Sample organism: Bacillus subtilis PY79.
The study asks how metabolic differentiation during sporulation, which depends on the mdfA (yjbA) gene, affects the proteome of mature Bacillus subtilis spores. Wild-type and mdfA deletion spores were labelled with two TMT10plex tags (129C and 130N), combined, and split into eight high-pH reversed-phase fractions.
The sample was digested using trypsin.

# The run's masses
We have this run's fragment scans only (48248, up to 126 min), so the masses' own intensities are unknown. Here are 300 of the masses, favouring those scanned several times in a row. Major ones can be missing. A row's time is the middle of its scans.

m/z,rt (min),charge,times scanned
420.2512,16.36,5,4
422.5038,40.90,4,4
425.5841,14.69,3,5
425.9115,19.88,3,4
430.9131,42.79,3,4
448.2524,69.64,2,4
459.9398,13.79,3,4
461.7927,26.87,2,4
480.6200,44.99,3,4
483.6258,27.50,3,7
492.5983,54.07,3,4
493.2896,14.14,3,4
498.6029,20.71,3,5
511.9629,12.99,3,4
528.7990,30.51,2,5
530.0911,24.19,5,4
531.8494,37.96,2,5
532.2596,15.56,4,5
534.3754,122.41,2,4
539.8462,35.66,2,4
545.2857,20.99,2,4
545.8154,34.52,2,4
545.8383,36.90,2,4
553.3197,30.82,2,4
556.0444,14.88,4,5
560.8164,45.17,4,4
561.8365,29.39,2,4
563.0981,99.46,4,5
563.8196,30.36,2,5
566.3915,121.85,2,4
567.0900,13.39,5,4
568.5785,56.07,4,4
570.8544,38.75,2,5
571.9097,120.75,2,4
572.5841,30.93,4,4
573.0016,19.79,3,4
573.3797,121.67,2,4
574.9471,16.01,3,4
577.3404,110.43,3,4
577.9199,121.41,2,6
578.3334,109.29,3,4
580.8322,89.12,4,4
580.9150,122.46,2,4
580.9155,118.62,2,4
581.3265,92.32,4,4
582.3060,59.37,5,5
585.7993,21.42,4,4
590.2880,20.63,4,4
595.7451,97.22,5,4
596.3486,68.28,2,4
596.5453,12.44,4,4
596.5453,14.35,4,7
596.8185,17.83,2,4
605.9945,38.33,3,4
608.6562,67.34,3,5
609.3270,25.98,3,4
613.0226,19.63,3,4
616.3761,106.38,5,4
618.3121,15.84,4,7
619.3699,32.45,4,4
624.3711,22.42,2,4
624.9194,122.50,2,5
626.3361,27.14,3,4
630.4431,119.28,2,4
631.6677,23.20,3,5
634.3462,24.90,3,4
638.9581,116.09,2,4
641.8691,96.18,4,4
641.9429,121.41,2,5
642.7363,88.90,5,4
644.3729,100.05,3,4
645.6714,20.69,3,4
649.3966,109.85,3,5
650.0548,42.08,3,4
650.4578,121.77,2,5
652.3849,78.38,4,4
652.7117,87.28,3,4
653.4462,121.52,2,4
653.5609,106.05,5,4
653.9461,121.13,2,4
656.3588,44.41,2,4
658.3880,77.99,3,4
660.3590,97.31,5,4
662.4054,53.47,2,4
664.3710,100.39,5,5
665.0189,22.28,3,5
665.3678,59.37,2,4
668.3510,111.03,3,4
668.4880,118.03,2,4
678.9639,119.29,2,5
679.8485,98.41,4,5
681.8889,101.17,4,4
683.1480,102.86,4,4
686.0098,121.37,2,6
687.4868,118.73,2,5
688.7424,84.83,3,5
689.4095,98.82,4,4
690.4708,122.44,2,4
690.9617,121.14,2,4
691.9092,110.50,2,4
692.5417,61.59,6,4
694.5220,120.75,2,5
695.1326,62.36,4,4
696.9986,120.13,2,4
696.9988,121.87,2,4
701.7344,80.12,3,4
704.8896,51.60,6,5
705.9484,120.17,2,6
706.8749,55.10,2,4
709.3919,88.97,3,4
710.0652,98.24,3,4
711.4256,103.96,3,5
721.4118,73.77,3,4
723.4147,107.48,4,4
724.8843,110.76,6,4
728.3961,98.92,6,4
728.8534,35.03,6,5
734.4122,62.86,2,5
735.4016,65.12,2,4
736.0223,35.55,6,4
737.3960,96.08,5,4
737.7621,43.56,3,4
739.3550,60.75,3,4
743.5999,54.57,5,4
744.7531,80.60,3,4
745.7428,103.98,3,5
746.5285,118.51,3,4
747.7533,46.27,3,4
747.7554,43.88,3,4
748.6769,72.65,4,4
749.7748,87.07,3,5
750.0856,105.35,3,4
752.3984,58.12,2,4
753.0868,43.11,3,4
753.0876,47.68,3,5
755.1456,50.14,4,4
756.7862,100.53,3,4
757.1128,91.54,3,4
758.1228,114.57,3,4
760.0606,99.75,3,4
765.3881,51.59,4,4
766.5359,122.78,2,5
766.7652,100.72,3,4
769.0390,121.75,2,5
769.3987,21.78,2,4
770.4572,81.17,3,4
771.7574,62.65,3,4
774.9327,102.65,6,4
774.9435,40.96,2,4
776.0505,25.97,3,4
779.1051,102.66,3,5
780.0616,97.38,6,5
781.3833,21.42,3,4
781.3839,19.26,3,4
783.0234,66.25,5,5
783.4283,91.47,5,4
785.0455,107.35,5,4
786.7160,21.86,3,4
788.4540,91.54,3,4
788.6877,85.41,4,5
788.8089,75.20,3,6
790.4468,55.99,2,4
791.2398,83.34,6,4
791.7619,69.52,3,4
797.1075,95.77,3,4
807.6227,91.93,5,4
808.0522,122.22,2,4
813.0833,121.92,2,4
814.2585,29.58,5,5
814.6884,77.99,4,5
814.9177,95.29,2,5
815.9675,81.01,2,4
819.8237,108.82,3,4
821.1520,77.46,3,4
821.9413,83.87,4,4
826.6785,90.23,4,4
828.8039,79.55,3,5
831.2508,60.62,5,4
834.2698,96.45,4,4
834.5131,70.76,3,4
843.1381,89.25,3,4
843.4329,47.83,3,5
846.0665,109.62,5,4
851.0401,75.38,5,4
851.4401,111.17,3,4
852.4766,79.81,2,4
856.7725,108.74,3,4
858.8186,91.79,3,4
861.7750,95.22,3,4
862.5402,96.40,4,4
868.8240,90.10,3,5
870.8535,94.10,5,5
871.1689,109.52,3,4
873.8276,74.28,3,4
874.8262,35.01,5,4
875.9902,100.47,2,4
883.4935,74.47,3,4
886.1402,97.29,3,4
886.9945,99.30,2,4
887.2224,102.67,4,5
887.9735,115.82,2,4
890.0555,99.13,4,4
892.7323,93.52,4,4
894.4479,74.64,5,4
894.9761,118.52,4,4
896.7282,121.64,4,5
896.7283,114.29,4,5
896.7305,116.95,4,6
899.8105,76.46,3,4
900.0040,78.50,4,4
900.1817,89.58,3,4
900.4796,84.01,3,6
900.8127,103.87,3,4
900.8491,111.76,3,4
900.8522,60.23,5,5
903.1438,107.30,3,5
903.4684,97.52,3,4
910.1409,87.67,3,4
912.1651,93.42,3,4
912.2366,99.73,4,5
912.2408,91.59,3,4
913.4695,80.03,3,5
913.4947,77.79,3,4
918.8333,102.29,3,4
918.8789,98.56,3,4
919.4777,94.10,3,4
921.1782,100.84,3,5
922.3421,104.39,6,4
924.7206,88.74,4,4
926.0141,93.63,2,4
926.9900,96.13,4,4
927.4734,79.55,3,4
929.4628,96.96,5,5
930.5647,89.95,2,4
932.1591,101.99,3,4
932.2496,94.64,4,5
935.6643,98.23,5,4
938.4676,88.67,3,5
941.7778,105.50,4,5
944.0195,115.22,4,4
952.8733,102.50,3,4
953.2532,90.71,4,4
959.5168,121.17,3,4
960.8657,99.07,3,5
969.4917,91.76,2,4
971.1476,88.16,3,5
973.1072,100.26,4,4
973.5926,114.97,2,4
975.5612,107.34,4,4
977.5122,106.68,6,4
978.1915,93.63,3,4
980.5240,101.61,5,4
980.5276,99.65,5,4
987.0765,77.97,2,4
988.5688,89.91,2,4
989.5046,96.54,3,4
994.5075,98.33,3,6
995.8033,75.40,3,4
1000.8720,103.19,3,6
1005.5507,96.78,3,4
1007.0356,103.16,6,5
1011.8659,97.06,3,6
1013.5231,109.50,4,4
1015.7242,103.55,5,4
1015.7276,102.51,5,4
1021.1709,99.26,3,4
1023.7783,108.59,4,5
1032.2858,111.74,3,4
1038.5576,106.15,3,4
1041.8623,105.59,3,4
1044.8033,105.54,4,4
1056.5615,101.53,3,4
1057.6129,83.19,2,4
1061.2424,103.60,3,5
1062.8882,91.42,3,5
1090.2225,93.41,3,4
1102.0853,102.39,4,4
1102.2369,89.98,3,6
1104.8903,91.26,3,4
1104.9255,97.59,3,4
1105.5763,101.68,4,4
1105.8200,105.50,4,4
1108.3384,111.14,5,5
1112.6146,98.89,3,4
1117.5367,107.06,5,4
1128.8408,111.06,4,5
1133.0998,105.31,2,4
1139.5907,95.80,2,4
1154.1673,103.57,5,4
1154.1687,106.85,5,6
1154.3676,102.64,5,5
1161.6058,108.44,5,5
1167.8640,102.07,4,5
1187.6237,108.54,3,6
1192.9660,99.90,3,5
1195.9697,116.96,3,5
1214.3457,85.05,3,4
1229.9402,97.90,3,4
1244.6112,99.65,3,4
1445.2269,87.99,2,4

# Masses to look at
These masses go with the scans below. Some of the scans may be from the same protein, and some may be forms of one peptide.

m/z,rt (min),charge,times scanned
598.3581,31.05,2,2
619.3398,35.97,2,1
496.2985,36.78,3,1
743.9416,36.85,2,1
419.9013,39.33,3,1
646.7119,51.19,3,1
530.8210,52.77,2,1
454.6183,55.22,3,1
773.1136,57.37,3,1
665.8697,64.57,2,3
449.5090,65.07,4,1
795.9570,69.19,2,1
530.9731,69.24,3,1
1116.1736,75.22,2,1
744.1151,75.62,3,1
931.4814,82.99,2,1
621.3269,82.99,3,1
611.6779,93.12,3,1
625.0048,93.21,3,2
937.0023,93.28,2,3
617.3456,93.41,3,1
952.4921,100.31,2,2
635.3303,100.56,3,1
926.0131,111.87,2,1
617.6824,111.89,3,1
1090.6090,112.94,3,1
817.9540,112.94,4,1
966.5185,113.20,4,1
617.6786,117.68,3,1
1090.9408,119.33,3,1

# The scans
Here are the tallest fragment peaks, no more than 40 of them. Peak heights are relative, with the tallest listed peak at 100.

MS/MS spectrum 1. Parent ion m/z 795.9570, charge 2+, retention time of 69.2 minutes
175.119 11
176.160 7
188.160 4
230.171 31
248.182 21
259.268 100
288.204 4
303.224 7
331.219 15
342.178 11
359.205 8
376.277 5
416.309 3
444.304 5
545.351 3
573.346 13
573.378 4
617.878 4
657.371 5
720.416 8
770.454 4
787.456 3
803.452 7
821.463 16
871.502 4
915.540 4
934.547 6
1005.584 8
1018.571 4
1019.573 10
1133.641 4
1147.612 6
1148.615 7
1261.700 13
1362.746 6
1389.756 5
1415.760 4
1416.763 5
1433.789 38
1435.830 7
Candidate peptides: {"(+229.16)-TIEFTIAQVPSR": "99%"}
From: Putative sporulation-specific glycosylase YdhD (ydhD, O05495)
Fragment matches: y1 (175.119) | cleaved tag (230.171) | a1 (303.224) | b1 (331.219) | y3-NH3 (342.178) | y3 (359.205) | a2 (416.309) | b2 (444.304) | a3 (545.351) | b3 (573.346) | y6 (657.371) | b4 (720.416) | y7 (770.454) | b5-H2O (803.452) | b5 (821.463) | y8 (871.502) | b6 (934.547) | b7 (1005.584) | y9 (1018.571) | b8 (1133.641) | y10 (1147.612) | y10 iso1 (1148.615)

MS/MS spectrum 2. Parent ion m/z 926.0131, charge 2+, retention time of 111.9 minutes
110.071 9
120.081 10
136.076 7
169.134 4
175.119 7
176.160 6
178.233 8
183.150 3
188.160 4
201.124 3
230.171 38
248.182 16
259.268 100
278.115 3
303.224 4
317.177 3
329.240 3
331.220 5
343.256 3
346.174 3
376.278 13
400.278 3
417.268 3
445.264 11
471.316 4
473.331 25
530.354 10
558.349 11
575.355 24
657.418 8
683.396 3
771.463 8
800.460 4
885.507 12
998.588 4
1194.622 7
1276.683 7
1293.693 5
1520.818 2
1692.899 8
Candidate peptides: {"(+229.16)-TNLVNNIYDLVSTR": "99%"}
From: Putative sporulation-specific glycosylase YdhD (ydhD, O05495)
Fragment matches: Y immonium (136.076) | y1 (175.119) | cleaved tag (230.171) | a1 (303.224) | b1 (331.220) | y3-NH3 (346.174) | a2 (417.268) | b2 (445.264) | a3 (530.354) | b3 (558.349) | y5 (575.355) | b4 (657.418) | b5 (771.463) | b6 (885.507) | b7 (998.588) | y10 (1194.622) | b9 (1276.683) | y11 (1293.693) | y13 (1520.818)

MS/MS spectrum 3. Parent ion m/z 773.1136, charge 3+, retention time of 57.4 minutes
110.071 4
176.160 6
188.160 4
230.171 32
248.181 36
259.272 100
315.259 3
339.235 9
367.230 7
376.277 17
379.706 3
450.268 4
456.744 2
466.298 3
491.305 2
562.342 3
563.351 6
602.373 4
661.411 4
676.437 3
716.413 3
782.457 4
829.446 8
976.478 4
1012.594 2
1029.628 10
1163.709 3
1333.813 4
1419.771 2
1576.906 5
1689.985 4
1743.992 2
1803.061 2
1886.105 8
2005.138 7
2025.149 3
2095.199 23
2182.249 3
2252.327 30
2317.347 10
Candidate peptides: not identified

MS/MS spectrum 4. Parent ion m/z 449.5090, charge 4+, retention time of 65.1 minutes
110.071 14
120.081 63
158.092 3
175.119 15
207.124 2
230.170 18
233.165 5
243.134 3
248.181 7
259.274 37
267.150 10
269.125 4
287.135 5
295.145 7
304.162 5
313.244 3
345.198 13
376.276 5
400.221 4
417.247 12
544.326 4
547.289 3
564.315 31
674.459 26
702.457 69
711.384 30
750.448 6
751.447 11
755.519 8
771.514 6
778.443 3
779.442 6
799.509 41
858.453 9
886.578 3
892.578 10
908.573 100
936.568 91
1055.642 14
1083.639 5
Candidate peptides: {"(+229.16)-DK(+229.16)PHFFFLER selected as M+1": "99%"}
From: Uncharacterized oxidoreductase YrbE (yrbE, O05389)
Fragment matches: H immonium (110.071) | F immonium (120.081) | y1-NH3 (158.092) | y1 (175.119) | cleaved tag (230.170) | int LE (243.134) | int FF-CO (267.150) | y2-NH3 (287.135) | int FF (295.145) | y2 (304.162) | b1 (345.198) | y3-NH3 (400.221) | y3 (417.247) | y4-NH3 (547.289) | y4 (564.315) | a2 (674.459) | b2 (702.457) | y5 (711.384) | a3 (771.514) | b3 (799.509) | y6 (858.453) | a4 (908.573) | b4 (936.568) | a5 (1055.642) | b5 (1083.639)

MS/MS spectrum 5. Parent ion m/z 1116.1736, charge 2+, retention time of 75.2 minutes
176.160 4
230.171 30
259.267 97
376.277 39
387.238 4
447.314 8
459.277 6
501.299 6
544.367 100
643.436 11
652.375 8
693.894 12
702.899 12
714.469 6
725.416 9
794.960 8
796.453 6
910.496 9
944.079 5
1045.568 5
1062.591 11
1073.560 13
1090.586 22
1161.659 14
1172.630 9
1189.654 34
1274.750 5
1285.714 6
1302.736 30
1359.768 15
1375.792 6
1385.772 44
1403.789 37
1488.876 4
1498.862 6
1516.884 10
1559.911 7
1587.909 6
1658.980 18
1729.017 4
Candidate peptides: {"(+229.16)-DRLQAGGYVLTIAVPAK(+229.16) selected as M+1": "99%"}
From: Putative sporulation-specific glycosylase YdhD (ydhD, O05495)
Fragment matches: cleaved tag (230.171) | y1 (376.277) | y2 (447.314) | b2 (501.299) | y3 (544.367) | y4 (643.436) | y5 (714.469) | b4-NH3 (725.416) | b5-NH3 (796.453) | b7-NH3 (910.496) | a8 (1062.591) | b8-NH3 (1073.560) | b8 (1090.586) | a9 (1161.659) | b9-NH3 (1172.630) | b9 (1189.654) | a10 (1274.750) | b10-NH3 (1285.714) | b10 (1302.736) | a11 (1375.792) | b11-H2O (1385.772) | b11 (1403.789) | a12 (1488.876) | b12-H2O (1498.862) | b12 (1516.884) | a13 (1559.911) | b13 (1587.909)

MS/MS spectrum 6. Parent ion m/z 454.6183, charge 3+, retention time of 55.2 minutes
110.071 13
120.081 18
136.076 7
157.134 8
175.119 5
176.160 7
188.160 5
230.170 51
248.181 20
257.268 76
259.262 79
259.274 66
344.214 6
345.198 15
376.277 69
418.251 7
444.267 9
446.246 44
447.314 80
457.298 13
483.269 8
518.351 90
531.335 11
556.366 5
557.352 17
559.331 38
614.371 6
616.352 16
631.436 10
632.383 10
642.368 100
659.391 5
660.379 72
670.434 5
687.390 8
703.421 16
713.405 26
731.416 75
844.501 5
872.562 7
Candidate peptides: {"(+229.16)-DTLTAIAAK(+229.16)": "99%"}
From: Putative sporulation-specific glycosylase YdhD (ydhD, O05495)
Fragment matches: cleaved tag (230.170) | b1 (345.198) | y1 (376.277) | a2 (418.251) | b2 (446.246) | y2 (447.314) | y3 (518.351) | a3 (531.335) | b3 (559.331) | y4 (631.436) | a4 (632.383) | b4-H2O (642.368) | b4 (660.379) | a5 (703.421) | b5-H2O (713.405) | b5 (731.416) | b6 (844.501)

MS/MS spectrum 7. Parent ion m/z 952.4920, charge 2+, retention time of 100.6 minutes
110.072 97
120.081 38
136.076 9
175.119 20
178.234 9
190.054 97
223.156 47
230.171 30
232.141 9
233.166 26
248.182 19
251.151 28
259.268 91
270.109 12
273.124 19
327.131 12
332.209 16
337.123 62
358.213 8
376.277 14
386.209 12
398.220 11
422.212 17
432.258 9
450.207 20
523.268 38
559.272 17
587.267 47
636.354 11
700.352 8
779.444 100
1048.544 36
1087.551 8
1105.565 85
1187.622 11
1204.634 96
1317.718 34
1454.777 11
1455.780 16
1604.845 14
Candidate peptides: {"(+42.01)-M(+15.99)FIHIVGPGDSLFSIGR": "99%"}
From: Putative sporulation-specific glycosylase YdhD (ydhD, O05495)
Fragment matches: H immonium (110.072) | F immonium (120.081) | y1 (175.119) | b1 (190.054) | int IH-CO (223.156) | y2 (232.141) | int IH (251.151) | int PGD (270.109) | b2-CH4SO (273.124) | int GPGD (327.131) | b2 (337.123) | b3-CH4SO (386.209) | int FIH (398.220) | a3 (422.212) | y4 (432.258) | b3 (450.207) | b4-CH4SO (523.268) | a4 (559.272) | b4 (587.267) | b5-CH4SO (636.354) | b5 (700.352) | y7 (779.444) | y10 (1048.544) | y11-H2O (1087.551) | y11 (1105.565) | y12 (1204.634) | y13 (1317.718) | y14 (1454.777) | y14 iso1 (1455.780)

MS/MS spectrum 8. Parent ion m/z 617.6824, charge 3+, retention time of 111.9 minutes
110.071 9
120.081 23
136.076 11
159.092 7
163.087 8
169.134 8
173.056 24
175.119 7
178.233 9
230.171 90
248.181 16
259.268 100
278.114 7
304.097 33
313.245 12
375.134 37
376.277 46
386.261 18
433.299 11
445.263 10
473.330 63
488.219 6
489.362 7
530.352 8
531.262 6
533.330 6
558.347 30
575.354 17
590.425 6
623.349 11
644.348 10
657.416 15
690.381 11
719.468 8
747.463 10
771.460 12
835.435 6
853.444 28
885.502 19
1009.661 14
The same neutral mass as scan 2, in a different charge state and at about the same time. Shared peaks include that scan's b2, b3, b4, b5, b6, y1 and y5.
Candidate peptides: {"(+229.16)-TNLVNNIYDLVSTR": "90%"}
From: Putative sporulation-specific glycosylase YdhD (ydhD, O05495)
Fragment matches: Y immonium (136.076) | y1 (175.119) | cleaved tag (230.171) | b2 (445.263) | a3 (530.352) | b3 (558.347) | y5 (575.354) | b4 (657.416) | y6 (690.381) | b5 (771.460) | y7-H2O (835.435) | y7 (853.444) | b6 (885.502)

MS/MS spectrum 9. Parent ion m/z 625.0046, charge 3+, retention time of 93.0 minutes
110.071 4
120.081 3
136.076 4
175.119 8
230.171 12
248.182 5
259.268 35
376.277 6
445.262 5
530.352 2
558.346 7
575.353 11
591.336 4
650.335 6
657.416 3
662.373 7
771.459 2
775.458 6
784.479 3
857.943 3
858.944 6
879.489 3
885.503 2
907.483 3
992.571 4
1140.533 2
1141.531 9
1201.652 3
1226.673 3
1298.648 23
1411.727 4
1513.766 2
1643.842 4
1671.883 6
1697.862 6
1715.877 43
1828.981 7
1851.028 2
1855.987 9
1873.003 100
Compared with scan 8, this peptide measures about 21.97 Da heavier. Recurring here: scan 8's b2, b3, b4, b5, b6, y1 and y5.
Candidate peptides: {"(+229.16)-TNLVNNIYDLVSTR, carrying a sodium ion in place of a proton (+21.982 Da) at an undetermined site": "90%"}
From: Putative sporulation-specific glycosylase YdhD (ydhD, O05495)
Fragment matches: Y immonium (136.076) | y1 (175.119) | cleaved tag (230.171) | b2 (445.262) | a3 (530.352) | b3 (558.346) | y5 (575.353) | b4 (657.416) | b5 (771.459) | b6 (885.503) | b9 (1298.648) | precursor (1873.003)

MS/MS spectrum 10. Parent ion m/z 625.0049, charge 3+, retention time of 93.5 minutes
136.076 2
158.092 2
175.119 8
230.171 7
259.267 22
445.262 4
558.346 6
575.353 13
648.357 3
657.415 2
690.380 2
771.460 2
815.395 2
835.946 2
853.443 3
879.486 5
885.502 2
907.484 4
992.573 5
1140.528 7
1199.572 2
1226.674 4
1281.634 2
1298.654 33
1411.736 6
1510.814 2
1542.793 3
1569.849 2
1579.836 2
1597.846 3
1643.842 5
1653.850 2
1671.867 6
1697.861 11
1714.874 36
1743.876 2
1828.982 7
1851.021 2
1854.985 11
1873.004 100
The same neutral mass and time as scan 9, whose b2, b3, b4, b5, b6, b9 and y5 recur. So this is probably the same peptide, although on its own this scan gives no match.
Candidate peptides: no reliable match

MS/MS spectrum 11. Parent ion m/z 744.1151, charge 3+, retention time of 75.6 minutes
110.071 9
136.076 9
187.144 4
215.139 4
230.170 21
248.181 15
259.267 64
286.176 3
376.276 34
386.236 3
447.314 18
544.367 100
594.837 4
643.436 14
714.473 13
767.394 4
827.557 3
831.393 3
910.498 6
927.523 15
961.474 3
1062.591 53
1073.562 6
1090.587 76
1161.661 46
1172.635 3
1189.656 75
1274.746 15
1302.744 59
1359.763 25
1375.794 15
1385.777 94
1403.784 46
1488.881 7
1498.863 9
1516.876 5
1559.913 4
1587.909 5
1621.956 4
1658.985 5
Candidate peptides: {"(+229.16)-DRLQAGGYVLTIAVPAK(+229.16)": "99%"}
From: Putative sporulation-specific glycosylase YdhD (ydhD, O05495)
Fragment matches: Y immonium (136.076) | int LT-CO (187.144) | int LT (215.139) | cleaved tag (230.170) | int TIA (286.176) | y1 (376.276) | y2 (447.314) | y3 (544.367) | y4 (643.436) | y5 (714.473) | y6 (827.557) | b7-NH3 (910.498) | b7 (927.523) | a8 (1062.591) | b8-NH3 (1073.562) | b8 (1090.587) | a9 (1161.661) | b9-NH3 (1172.635) | b9 (1189.656) | a10 (1274.746) | b10 (1302.744) | a11 (1375.794) | b11-H2O (1385.777) | b11 (1403.784) | a12 (1488.881) | b12-H2O (1498.863) | b12 (1516.876) | a13 (1559.913) | b13 (1587.909)

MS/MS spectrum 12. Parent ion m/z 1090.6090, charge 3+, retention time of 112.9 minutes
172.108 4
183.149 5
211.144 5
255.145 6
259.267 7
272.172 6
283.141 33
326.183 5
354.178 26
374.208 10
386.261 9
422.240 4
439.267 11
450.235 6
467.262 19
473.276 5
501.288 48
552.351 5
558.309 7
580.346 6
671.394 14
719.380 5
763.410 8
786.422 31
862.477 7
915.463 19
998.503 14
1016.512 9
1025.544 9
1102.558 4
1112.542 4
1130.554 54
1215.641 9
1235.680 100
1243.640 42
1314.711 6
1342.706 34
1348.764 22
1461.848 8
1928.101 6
Candidate peptides: {"(+229.16)-GVN(+0.98)GLDETNIVPGQALLIPLYVYTVQPR": "99%"}
From: Putative sporulation-specific glycosylase YdhD (ydhD, O05495)
Fragment matches: int IP-CO (183.149) | int IP (211.144) | y2-NH3 (255.145) | y2 (272.172) | int PGQ (283.141) | int PGQA (354.178) | int PLY (374.208) | b2 (386.261) | int PGQAL (467.262) | int PLYV (473.276) | b3 (501.288) | b4 (558.309) | int PGQALL (580.346) | b5 (671.394) | y6 (763.410) | b6 (786.422) | y7 (862.477) | b7 (915.463) | b8-H2O (998.503) | b8 (1016.512) | y8 (1025.544) | a9 (1102.558) | b9-H2O (1112.542) | b9 (1130.554) | a10 (1215.641) | y10 (1235.680) | b10 (1243.640) | a11 (1314.711) | b11 (1342.706) | y11 (1348.764) | y12 (1461.848) | y17 (1928.101)

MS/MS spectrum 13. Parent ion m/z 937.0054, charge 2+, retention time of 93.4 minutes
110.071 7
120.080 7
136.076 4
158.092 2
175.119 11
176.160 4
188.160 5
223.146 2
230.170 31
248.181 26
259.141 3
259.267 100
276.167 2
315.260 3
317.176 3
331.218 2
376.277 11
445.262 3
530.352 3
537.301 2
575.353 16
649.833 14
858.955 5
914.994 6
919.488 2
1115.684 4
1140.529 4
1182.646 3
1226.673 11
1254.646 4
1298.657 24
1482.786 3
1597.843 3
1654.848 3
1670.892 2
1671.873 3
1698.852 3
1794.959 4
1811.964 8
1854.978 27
Candidate peptides: {"(+229.16)-TNLVNNIYDLVSTR + a sodium ion in place of a proton (+21.982 Da) (site open)": "40%", "another sequence or form": "60%"}
From: Putative sporulation-specific glycosylase YdhD (ydhD, O05495), if the peptide is right
Fragment matches: Y immonium (136.076) | y1-NH3 (158.092) | y1 (175.119) | cleaved tag (230.170) | y2-NH3 (259.141) | y2 (276.167) | b1 (331.218) | b2 (445.262) | a3 (530.352) | y5 (575.353) | b9 (1298.657) | b12 (1597.843)

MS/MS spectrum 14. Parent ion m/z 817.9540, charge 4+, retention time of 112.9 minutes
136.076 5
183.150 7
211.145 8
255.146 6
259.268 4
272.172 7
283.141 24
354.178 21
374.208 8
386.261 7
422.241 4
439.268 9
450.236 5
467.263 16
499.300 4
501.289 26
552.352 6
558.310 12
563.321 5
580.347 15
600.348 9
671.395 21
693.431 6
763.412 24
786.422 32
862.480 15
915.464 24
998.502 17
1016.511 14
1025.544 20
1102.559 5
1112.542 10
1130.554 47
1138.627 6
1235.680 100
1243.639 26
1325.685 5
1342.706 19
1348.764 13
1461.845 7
Relative to scan 12, the neutral mass is about 1.02 Da lighter. Recurring here: scan 12's b2, y2, y6, y7, y8, y10, y11 and y12.
Candidate peptides: {"(+229.16)-GVNGLDETNIVPGQALLIPLYVYTVQPR": "90%"}
From: Putative sporulation-specific glycosylase YdhD (ydhD, O05495)
Fragment matches: Y immonium (136.076) | int IP-CO (183.150) | int IP (211.145) | y2-NH3 (255.146) | y2 (272.172) | int PGQ (283.141) | int PGQA (354.178) | int PLY (374.208) | b2 (386.261) | int PGQAL (467.263) | y4 (499.300) | int PGQALL (580.347) | y5 (600.348) | y6 (763.412) | y7 (862.480) | b8-NH3 (998.502) | y8 (1025.544) | b9-NH3 (1112.542) | y9 (1138.627) | y10 (1235.680) | y11 (1348.764) | y12 (1461.845)

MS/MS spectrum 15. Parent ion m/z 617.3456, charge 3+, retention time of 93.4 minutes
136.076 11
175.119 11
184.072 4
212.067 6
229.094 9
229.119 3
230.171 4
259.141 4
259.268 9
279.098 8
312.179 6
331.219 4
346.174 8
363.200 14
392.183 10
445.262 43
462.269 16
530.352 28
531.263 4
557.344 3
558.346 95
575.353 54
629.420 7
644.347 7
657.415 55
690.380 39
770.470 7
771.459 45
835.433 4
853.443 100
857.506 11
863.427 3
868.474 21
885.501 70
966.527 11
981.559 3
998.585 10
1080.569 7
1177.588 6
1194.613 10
Candidate peptides: {"(+229.16)-TNLVNNIYNLVSTR": "90%"}
From: a variant or close relative of Putative sporulation-specific glycosylase YdhD (ydhD, O05495)
Fragment matches: Y immonium (136.076) | y1 (175.119) | int NN (229.094) | cleaved tag (230.171) | y2-NH3 (259.141) | b1 (331.219) | y3-NH3 (346.174) | y3 (363.200) | b2 (445.262) | y4 (462.269) | a3 (530.352) | y5-H2O (557.344) | b3 (558.346) | y5 (575.353) | a4 (629.420) | b4 (657.415) | b5 (771.459) | y7-NH3 (835.433) | a6 (857.506) | b6-NH3 (868.474) | b6 (885.501) | b7-NH3 (981.559) | b7 (998.585)

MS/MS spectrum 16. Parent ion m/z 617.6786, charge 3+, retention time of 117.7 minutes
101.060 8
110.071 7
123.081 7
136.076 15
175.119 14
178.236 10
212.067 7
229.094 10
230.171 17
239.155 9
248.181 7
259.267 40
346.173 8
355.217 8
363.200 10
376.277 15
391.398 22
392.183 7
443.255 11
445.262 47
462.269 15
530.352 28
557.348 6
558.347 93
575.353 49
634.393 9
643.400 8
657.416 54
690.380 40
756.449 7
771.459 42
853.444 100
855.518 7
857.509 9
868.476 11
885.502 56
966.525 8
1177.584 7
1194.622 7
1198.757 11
The same neutral mass as scan 2, at another charge, but 6 min later. The peaks in common include that scan's b2, b3, b4, b5, b6, y1, y5 and y10.
Candidate peptides: {"(+229.16)-TNLVNNIYDLVSTR": "99%"}
From: Putative sporulation-specific glycosylase YdhD (ydhD, O05495)
Fragment matches: Y immonium (136.076) | y1 (175.119) | int NN (229.094) | cleaved tag (230.171) | y3-NH3 (346.173) | y3 (363.200) | int IYD (392.183) | b2 (445.262) | y4 (462.269) | a3 (530.352) | y5-H2O (557.348) | b3 (558.347) | y5 (575.353) | b4 (657.416) | y6 (690.380) | b5 (771.459) | y7 (853.444) | a6 (857.509) | b6-NH3 (868.476) | b6 (885.502) | y8 (966.525) | y10-NH3 (1177.584) | y10 (1194.622)

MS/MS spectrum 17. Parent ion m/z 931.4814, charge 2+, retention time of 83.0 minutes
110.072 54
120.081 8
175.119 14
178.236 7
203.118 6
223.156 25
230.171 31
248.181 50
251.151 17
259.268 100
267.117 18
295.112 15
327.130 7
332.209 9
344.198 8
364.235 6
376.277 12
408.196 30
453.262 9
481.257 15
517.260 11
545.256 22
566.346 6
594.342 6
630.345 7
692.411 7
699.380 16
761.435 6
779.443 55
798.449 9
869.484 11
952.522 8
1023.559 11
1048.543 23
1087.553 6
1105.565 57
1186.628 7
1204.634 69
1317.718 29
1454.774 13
Against scan 7, this peptide measures about 42.02 Da lighter. The peaks in common include scan 7's y1, y7, y10, y11, y12, y13 and y14. Shifted by that mass: that scan's b3 to 408.196, b4 to 545.256.
Candidate peptides: {"M(+15.99)FIHIVGPGDSLFSIGR": "99%"}
From: Putative sporulation-specific glycosylase YdhD (ydhD, O05495)
Fragment matches: H immonium (110.072) | F immonium (120.081) | y1 (175.119) | int IH-CO (223.156) | int IH (251.151) | a2 (267.117) | b2 (295.112) | int GPGD (327.130) | b3-CH4SO (344.198) | int IHI (364.235) | b3 (408.196) | b4-CH4SO (481.257) | a4 (517.260) | b4 (545.256) | b5-CH4SO (594.342) | y6 (692.411) | y7-H2O (761.435) | y7 (779.443) | y10 (1048.543) | y11-H2O (1087.553) | y11 (1105.565) | y12-H2O (1186.628) | y12 (1204.634) | y13 (1317.718) | y14 (1454.774)

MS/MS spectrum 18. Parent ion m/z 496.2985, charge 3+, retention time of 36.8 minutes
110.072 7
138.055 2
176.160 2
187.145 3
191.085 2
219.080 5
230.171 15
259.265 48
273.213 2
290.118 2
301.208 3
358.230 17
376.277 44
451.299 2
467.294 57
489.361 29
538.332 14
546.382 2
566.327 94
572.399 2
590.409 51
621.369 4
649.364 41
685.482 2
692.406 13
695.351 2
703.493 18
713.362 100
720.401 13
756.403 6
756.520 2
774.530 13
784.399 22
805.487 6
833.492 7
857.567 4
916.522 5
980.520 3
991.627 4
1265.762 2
Candidate peptides: {"(+229.16)-AGHAM(+15.99)ALTIK(+229.16)": "85%", "(+229.16)-AGHSMALTIK(+229.16)": "15%"}
From: Riboflavin synthase (ribE, P16440)
Fragment matches (first sequence): H immonium (110.072) | int AM(+15.99)-CO (191.085) | int AM(+15.99) (219.080) | cleaved tag (230.171) | a1 (273.213) | int AM(+15.99)A (290.118) | b1 (301.208) | b2 (358.230) | y1 (376.277) | a3 (467.294) | y2 (489.361) | a4 (538.332) | b4 (566.327) | y3-H2O (572.399) | y3 (590.409) | b5-CH4SO (649.364) | y4-H2O (685.482) | b5-H2O (695.351) | y4 (703.493) | b5 (713.362) | b6-CH4SO (720.401) | a6 (756.403) | y5-H2O (756.520) | y5 (774.530) | b6 (784.399) | y6-CH4SO (857.567) | b8-H2O (980.520)

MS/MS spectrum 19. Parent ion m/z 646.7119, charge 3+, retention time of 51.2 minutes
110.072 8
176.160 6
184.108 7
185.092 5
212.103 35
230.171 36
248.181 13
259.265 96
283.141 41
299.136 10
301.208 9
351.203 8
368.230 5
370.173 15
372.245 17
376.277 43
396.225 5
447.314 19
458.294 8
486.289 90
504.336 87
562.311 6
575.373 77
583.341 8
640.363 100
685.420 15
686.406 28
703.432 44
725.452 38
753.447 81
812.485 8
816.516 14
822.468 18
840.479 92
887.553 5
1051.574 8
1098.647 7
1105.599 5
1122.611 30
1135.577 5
Candidate peptides: {"(+229.16)-AANPGISPNALQAGAK(+229.16)": "99%"}
From: Putative sporulation-specific glycosylase YdhD (ydhD, O05495)
Fragment matches: int NP-CO (184.108) | int SP (185.092) | int NP (212.103) | cleaved tag (230.171) | int ANP (283.141) | int SPN (299.136) | b1 (301.208) | int SPNA (370.173) | b2 (372.245) | y1 (376.277) | int PNAL (396.225) | y2 (447.314) | a3 (458.294) | b3 (486.289) | y3 (504.336) | y4 (575.373) | b4 (583.341) | b5 (640.363) | y5-NH3 (686.406) | y5 (703.432) | a6 (725.452) | b6 (753.447) | a7 (812.485) | y6 (816.516) | b7-H2O (822.468) | b7 (840.479) | y7 (887.553) | b9 (1051.574) | y9 (1098.647) | b10 (1122.611)

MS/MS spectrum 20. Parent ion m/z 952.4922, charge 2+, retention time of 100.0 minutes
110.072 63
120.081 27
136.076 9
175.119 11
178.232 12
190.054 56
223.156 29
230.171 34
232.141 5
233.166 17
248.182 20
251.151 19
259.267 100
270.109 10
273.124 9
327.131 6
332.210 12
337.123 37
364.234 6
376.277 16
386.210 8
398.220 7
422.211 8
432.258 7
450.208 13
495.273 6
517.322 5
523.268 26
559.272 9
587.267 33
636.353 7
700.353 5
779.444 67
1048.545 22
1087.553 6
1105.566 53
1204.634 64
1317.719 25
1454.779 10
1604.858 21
The same precursor as scan 7. The peaks in common include that scan's y2, y4, y7, y10, y11, y12, y13 and y14.
Candidate peptides: {"(+42.01)-M(+15.99)FIHIVGPGDSLFSIGR": "99%"}
From: Putative sporulation-specific glycosylase YdhD (ydhD, O05495)
Fragment matches: H immonium (110.072) | F immonium (120.081) | y1 (175.119) | b1 (190.054) | int IH-CO (223.156) | y2 (232.141) | int IH (251.151) | int PGD (270.109) | b2-CH4SO (273.124) | int GPGD (327.131) | b2 (337.123) | int IHI (364.234) | b3-CH4SO (386.210) | int FIH (398.220) | a3 (422.211) | y4 (432.258) | b3 (450.208) | b4-CH4SO (523.268) | a4 (559.272) | b4 (587.267) | b5-CH4SO (636.353) | b5 (700.353) | y7 (779.444) | y10 (1048.545) | y11-H2O (1087.553) | y11 (1105.566) | y12 (1204.634) | y13 (1317.719) | y14 (1454.779)

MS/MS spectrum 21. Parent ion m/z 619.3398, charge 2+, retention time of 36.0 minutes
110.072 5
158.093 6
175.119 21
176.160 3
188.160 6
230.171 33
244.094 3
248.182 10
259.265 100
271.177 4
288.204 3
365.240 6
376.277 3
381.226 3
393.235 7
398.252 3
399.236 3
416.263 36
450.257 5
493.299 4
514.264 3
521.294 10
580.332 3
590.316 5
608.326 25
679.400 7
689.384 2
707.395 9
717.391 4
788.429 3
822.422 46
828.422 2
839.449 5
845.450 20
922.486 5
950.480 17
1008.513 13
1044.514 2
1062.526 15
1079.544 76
Candidate peptides: {"(+229.16)-YGASVDQIR": "99%"}
From: Putative sporulation-specific glycosylase YdhD (ydhD, O05495)
Fragment matches: y1-NH3 (158.093) | y1 (175.119) | cleaved tag (230.171) | int DQ (244.094) | y2-NH3 (271.177) | y2 (288.204) | a1 (365.240) | b1 (393.235) | y3-H2O (398.252) | y3-NH3 (399.236) | y3 (416.263) | b2 (450.257) | a3 (493.299) | y4-NH3 (514.264) | b3 (521.294) | a4 (580.332) | b4-H2O (590.316) | b4 (608.326) | a5 (679.400) | b5-H2O (689.384) | b5 (707.395) | y6 (717.391) | y7 (788.429) | b6 (822.422) | y8-NH3 (828.422) | y8 (845.450) | a7 (922.486) | b7 (950.480)

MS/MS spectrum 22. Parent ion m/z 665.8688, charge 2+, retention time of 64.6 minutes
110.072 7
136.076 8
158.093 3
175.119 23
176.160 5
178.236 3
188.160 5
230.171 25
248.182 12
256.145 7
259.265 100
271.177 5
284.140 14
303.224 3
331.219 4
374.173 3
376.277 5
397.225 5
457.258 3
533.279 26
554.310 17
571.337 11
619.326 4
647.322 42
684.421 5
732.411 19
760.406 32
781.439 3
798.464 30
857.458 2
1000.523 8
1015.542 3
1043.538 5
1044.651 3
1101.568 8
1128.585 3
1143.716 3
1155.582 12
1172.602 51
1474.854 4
Candidate peptides: {"(+229.16)-TSDNIPWLR": "99%"}
From: Putative sporulation-specific glycosylase YdhD (ydhD, O05495)
Fragment matches: y1-NH3 (158.093) | y1 (175.119) | cleaved tag (230.171) | int PW-CO (256.145) | y2-NH3 (271.177) | int PW (284.140) | a1 (303.224) | b1 (331.219) | int IPW (397.225) | y3-NH3 (457.258) | b3 (533.279) | y4-NH3 (554.310) | y4 (571.337) | a4 (619.326) | b4 (647.322) | y5 (684.421) | a5 (732.411) | b5 (760.406) | y6-NH3 (781.439) | y6 (798.464) | b6 (857.458) | y8 (1000.523) | a7 (1015.542) | b7 (1043.538)

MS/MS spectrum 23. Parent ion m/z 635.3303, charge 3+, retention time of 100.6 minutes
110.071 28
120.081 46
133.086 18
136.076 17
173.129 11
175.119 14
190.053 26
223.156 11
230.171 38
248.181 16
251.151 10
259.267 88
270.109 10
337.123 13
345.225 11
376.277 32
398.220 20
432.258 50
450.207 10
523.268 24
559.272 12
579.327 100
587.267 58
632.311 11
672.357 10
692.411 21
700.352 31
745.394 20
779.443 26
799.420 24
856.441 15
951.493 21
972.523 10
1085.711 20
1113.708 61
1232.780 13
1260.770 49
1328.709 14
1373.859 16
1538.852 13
The same neutral mass as scan 7, at another charge and at about the same time. The peaks in common include that scan's b1, b2, b3, b4, b5, y1, y4 and y7.
Candidate peptides: {"(+42.01)-M(+15.99)FIHIVGPGDSLFSIGR": "99%"}
From: Putative sporulation-specific glycosylase YdhD (ydhD, O05495)
Fragment matches: H immonium (110.071) | F immonium (120.081) | y1 (175.119) | b1 (190.053) | int IH-CO (223.156) | int IH (251.151) | int PGD (270.109) | b2 (337.123) | y3 (345.225) | int FIH (398.220) | y4 (432.258) | b3 (450.207) | b4-CH4SO (523.268) | a4 (559.272) | y5 (579.327) | b4 (587.267) | a5 (672.357) | y6 (692.411) | b5 (700.352) | y7 (779.443) | b6 (799.420) | b7 (856.441) | y9 (951.493)

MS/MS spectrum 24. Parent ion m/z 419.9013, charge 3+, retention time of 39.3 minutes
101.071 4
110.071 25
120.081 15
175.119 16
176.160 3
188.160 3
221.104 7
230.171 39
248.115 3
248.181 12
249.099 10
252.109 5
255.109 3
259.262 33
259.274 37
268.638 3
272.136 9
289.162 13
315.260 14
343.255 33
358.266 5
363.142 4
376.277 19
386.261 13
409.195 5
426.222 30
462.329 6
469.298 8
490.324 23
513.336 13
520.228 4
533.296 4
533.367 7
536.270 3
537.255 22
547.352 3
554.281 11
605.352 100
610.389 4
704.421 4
Candidate peptides: {"(+229.16)-LFDVQHNR": "99%"}
From: Uncharacterized protein YpzJ (ypzJ, C0H447)
Fragment matches: Q immonium (101.071) | H immonium (110.071) | F immonium (120.081) | y1 (175.119) | cleaved tag (230.171) | int HN (252.109) | y2-NH3 (272.136) | y2 (289.162) | a1 (315.260) | b1 (343.255) | y3-NH3 (409.195) | y3 (426.222) | a2 (462.329) | b2 (490.324) | y4-H2O (536.270) | y4-NH3 (537.255) | y4 (554.281) | b3 (605.352) | b4 (704.421)

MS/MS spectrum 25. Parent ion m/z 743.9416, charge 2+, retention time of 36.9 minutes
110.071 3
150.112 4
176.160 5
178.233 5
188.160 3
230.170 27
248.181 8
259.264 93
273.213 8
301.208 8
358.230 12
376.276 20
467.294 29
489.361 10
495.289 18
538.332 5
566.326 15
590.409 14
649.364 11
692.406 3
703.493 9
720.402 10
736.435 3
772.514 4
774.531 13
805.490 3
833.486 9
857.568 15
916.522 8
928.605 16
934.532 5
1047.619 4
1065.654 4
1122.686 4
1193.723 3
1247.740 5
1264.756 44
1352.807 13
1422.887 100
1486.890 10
The same neutral mass as scan 18, in a different charge state and at about the same time. Shared peaks include scan 18's b1, b2, b4, y1, y2, y3, y4 and y5.
Candidate peptides: {"(+229.16)-AGHAM(+15.99)ALTIK(+229.16)": "98%"}
From: Riboflavin synthase (ribE, P16440)
Fragment matches: H immonium (110.071) | cleaved tag (230.170) | a1 (273.213) | b1 (301.208) | b2 (358.230) | y1 (376.276) | a3 (467.294) | y2 (489.361) | b3 (495.289) | a4 (538.332) | b4 (566.326) | y3 (590.409) | b5-CH4SO (649.364) | y4 (703.493) | b6-CH4SO (720.402) | y5 (774.531) | b7-CH4SO (833.486) | y6-CH4SO (857.568) | y7-CH4SO (928.605) | b8-CH4SO (934.532) | b9-CH4SO (1047.619) | y9-CH4SO (1122.686) | precursor (1486.890)

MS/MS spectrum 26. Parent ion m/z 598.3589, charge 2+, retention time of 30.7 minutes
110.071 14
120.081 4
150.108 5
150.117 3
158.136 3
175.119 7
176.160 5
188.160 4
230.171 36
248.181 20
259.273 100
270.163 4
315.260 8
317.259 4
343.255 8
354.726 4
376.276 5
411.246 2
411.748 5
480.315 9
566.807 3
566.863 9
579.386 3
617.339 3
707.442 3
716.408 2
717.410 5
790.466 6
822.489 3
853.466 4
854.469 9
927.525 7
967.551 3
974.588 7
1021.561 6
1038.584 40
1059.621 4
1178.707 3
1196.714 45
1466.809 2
Candidate peptides: {"(+229.16)-LHVQNISR": "99%"}
From: Uncharacterized oxidoreductase YrbE (yrbE, O05389)
Fragment matches: H immonium (110.071) | y1 (175.119) | cleaved tag (230.171) | a1 (315.260) | b1 (343.255) | b5^2 (411.246) | b2 (480.315) | b3 (579.386) | y5 (617.339) | b4 (707.442) | y6 (716.408) | y7 (853.466)

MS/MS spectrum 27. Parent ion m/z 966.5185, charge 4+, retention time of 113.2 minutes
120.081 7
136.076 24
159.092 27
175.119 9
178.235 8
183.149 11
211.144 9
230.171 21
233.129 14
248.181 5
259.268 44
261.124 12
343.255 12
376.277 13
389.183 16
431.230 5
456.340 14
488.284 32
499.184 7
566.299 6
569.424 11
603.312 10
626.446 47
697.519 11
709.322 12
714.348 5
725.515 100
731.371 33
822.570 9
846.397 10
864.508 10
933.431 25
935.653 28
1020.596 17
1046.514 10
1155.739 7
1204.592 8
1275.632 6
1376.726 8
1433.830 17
Candidate peptides: {"(+229.16)-IIIGVPLYGYDWIIPYQPGTVASAISN(+0.98)QN(+0.98)AIER": "98%"}
From: Putative sporulation-specific glycosylase YdhD (ydhD, O05495)
Fragment matches: Y immonium (136.076) | W immonium (159.092) | y1 (175.119) | int PL-CO (183.149) | int PL (211.144) | cleaved tag (230.171) | int PY-CO (233.129) | int PY (261.124) | b1 (343.255) | int PYQ (389.183) | int PLYG (431.230) | b2 (456.340) | y4 (488.284) | int YGYD (499.184) | b3 (569.424) | y5 (603.312) | b4 (626.446) | a5 (697.519) | int PLYGYD (709.322) | y6-NH3 (714.348) | b5 (725.515) | y6 (731.371) | b6 (822.570) | y7 (846.397) | y8 (933.431) | b7 (935.653) | y9 (1046.514) | b9 (1155.739) | y11 (1204.592) | y12 (1275.632) | b11 (1433.830)

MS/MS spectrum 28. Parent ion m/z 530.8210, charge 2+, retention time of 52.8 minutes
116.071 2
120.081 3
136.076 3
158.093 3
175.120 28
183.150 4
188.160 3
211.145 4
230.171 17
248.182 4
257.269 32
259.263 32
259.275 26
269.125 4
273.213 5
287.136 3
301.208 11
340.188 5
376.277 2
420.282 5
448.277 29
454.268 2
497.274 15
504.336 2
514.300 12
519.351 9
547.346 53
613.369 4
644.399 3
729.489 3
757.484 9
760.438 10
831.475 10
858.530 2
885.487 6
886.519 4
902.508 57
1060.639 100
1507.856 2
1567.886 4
Candidate peptides: {"(+229.16)-AFVPLER": "99%"}
From: Putative sporulation-specific glycosylase YdhD (ydhD, O05495)
Fragment matches: F immonium (120.081) | y1-NH3 (158.093) | y1 (175.120) | cleaved tag (230.171) | a1 (273.213) | y2-NH3 (287.136) | b1 (301.208) | int PLE (340.188) | a2 (420.282) | b2 (448.277) | y4-NH3 (497.274) | y4 (514.300) | a3 (519.351) | b3 (547.346) | y5 (613.369) | b4 (644.399) | a5 (729.489) | b5 (757.484) | y6 (760.438) | a6 (858.530) | b6 (886.519) | precursor (1060.639)

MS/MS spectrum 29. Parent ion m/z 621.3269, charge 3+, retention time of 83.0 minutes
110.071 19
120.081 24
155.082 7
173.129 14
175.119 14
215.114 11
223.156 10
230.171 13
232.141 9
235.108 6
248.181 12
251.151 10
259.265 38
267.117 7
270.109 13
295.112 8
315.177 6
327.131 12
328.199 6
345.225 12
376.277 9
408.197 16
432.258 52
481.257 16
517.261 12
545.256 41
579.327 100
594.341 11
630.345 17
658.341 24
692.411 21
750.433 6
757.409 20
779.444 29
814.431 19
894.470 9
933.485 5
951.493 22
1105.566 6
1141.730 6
Same neutral mass as scan 17, at another charge and at about the same time. The peaks in common include that scan's b2, b3, b4, y1, y6, y7 and y11.
Candidate peptides: {"M(+15.99)FIHIVGPGDSLFSIGR": "99%"}
From: Putative sporulation-specific glycosylase YdhD (ydhD, O05495)
Fragment matches: H immonium (110.071) | F immonium (120.081) | int GP (155.082) | y1 (175.119) | y2-NH3 (215.114) | int IH-CO (223.156) | y2 (232.141) | int FS (235.108) | int IH (251.151) | a2 (267.117) | int PGD (270.109) | b2 (295.112) | int GPGD (327.131) | y3-NH3 (328.199) | y3 (345.225) | b3 (408.197) | y4 (432.258) | b4-CH4SO (481.257) | a4 (517.261) | b4 (545.256) | y5 (579.327) | b5-CH4SO (594.341) | a5 (630.345) | b5 (658.341) | y6 (692.411) | b7-CH4SO (750.433) | b6 (757.409) | y7 (779.444) | b7 (814.431) | y8 (894.470) | y9-H2O (933.485) | y9 (951.493) | y11 (1105.566)

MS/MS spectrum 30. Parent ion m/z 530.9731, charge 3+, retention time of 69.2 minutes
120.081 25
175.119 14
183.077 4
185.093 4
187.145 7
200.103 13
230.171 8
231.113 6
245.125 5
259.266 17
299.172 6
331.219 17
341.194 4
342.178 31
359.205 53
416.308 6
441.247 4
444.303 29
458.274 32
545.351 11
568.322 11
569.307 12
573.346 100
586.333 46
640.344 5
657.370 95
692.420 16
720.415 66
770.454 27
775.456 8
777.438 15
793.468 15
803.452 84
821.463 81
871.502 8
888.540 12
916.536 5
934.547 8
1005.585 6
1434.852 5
Same neutral mass as scan 1, at another charge and at about the same time. Recurring here: scan 1's b5, b6, b7, y1, y3, y6, y7 and y8.
Candidate peptides: {"(+229.16)-TIEFTIAQVPSR": "99%"}
From: Putative sporulation-specific glycosylase YdhD (ydhD, O05495)
Fragment matches: F immonium (120.081) | y1 (175.119) | int PS (185.093) | int AQ (200.103) | cleaved tag (230.171) | y2-NH3 (245.125) | int AQV (299.172) | b1 (331.219) | y3-H2O (341.194) | y3-NH3 (342.178) | y3 (359.205) | a2 (416.308) | y4-NH3 (441.247) | b2 (444.303) | y4 (458.274) | a3 (545.351) | y5-H2O (568.322) | y5-NH3 (569.307) | b3 (573.346) | y5 (586.333) | y6-NH3 (640.344) | y6 (657.370) | a4 (692.420) | b4 (720.415) | y7 (770.454) | a5 (793.468) | b5-H2O (803.452) | b5 (821.463) | y8 (871.502) | b6-H2O (916.536) | b6 (934.547) | b7 (1005.585)

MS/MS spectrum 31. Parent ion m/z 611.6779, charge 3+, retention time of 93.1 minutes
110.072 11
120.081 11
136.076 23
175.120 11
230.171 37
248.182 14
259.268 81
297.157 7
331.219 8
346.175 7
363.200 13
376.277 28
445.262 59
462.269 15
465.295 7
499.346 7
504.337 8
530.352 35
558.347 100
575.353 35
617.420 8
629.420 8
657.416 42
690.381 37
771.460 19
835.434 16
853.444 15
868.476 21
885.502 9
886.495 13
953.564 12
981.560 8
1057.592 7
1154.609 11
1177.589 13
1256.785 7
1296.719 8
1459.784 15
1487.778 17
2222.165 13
Against scan 15, the neutral mass is about 17.00 Da lighter. Recurring here: that scan's b3, b4, b5, b6, y1, y3, y4 and y5.
Candidate peptides: {"(+229.16)-TNLVNNIYN(-17.03)LVSTR": "55%", "(+229.16)-TNLVNN(-17.03)IYNLVSTR": "15%", "another sequence or form": "30%"}
From: a variant or close relative of Putative sporulation-specific glycosylase YdhD (ydhD, O05495), if the peptide is right
Fragment matches (first sequence): Y immonium (136.076) | y1 (175.120) | cleaved tag (230.171) | b1 (331.219) | y3-NH3 (346.175) | y3 (363.200) | b2 (445.262) | y4 (462.269) | a3 (530.352) | b3 (558.347) | y5 (575.353) | a4 (629.420) | b4 (657.416) | b5 (771.460) | y7 (835.434) | b6-NH3 (868.476) | b6 (885.502) | b7-NH3 (981.560)

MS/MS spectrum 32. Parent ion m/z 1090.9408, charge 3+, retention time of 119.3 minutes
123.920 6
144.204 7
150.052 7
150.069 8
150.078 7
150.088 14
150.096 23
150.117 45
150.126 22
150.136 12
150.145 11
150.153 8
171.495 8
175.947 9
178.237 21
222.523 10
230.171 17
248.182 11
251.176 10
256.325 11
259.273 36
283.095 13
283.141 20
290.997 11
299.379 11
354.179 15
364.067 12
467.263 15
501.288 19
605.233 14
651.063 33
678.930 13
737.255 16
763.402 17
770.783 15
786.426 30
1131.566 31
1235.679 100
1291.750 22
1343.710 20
Candidate peptides: no confident match

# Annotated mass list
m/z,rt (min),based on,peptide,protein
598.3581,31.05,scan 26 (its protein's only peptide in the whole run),(+229.16)-LHVQNISR,yrbE (rests on one peptide)
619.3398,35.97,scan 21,(+229.16)-YGASVDQIR,ydhD
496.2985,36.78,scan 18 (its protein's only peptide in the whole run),(+229.16)-AGHAM(+15.99)ALTIK(+229.16),ribE (rests on one peptide)
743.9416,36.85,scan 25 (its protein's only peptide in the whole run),(+229.16)-AGHAM(+15.99)ALTIK(+229.16),ribE (rests on one peptide)
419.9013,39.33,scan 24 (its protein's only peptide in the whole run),(+229.16)-LFDVQHNR,ypzJ (rests on one peptide)
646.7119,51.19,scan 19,(+229.16)-AANPGISPNALQAGAK(+229.16),ydhD
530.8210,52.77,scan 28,(+229.16)-AFVPLER,ydhD
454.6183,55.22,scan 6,(+229.16)-DTLTAIAAK(+229.16),ydhD
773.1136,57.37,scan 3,no label,-
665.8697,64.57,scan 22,(+229.16)-TSDNIPWLR,ydhD
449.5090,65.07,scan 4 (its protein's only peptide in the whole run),(+229.16)-DK(+229.16)PHFFFLER selected as M+1,yrbE (rests on one peptide)
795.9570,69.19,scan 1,(+229.16)-TIEFTIAQVPSR,ydhD
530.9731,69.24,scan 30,(+229.16)-TIEFTIAQVPSR,ydhD
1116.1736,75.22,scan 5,(+229.16)-DRLQAGGYVLTIAVPAK(+229.16) selected as M+1,ydhD
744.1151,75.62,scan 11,(+229.16)-DRLQAGGYVLTIAVPAK(+229.16),ydhD
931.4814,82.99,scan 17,M(+15.99)FIHIVGPGDSLFSIGR,ydhD
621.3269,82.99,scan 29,M(+15.99)FIHIVGPGDSLFSIGR,ydhD
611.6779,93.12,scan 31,(+229.16)-TNLVNNIYN(-17.03)LVSTR (uncertain),"a variant or close relative of ydhD, if the peptide is right"
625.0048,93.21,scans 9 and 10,(+229.16)-TNLVNNIYDLVSTR with a sodium ion in place of a proton (+21.982 Da); the site is not settled,ydhD
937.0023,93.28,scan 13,"(+229.16)-TNLVNNIYDLVSTR and a sodium ion in place of a proton (+21.982 Da), position not fixed by the fragments (only a guess)","ydhD, if the peptide is right"
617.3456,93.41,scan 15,(+229.16)-TNLVNNIYNLVSTR,a variant or close relative of ydhD
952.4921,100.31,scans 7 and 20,(+42.01)-M(+15.99)FIHIVGPGDSLFSIGR,ydhD
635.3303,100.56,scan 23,(+42.01)-M(+15.99)FIHIVGPGDSLFSIGR,ydhD
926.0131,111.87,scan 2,(+229.16)-TNLVNNIYDLVSTR,ydhD
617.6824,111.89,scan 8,(+229.16)-TNLVNNIYDLVSTR,ydhD
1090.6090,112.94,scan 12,(+229.16)-GVN(+0.98)GLDETNIVPGQALLIPLYVYTVQPR,ydhD
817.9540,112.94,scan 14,(+229.16)-GVNGLDETNIVPGQALLIPLYVYTVQPR,ydhD
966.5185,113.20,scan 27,(+229.16)-IIIGVPLYGYDWIIPYQPGTVASAISN(+0.98)QN(+0.98)AIER,ydhD
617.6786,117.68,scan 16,(+229.16)-TNLVNNIYDLVSTR,ydhD
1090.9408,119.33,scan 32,no label,-

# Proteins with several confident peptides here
- Scans 1, 2, 5, 6, 7, 8, 9, 11, 12, 14, 15, 16, 17, 19, 20, 21, 22, 23, 27, 28, 29 and 30: 12 peptides of Putative sporulation-specific glycosylase YdhD (ydhD, O05495) or of its close relatives. Scans 13 and 31 may belong here too.
- Scans 4 and 26: 2 peptides of Uncharacterized oxidoreductase YrbE (yrbE, O05389). These scans cover residues 18-25 and 273-282 of its 341 residues.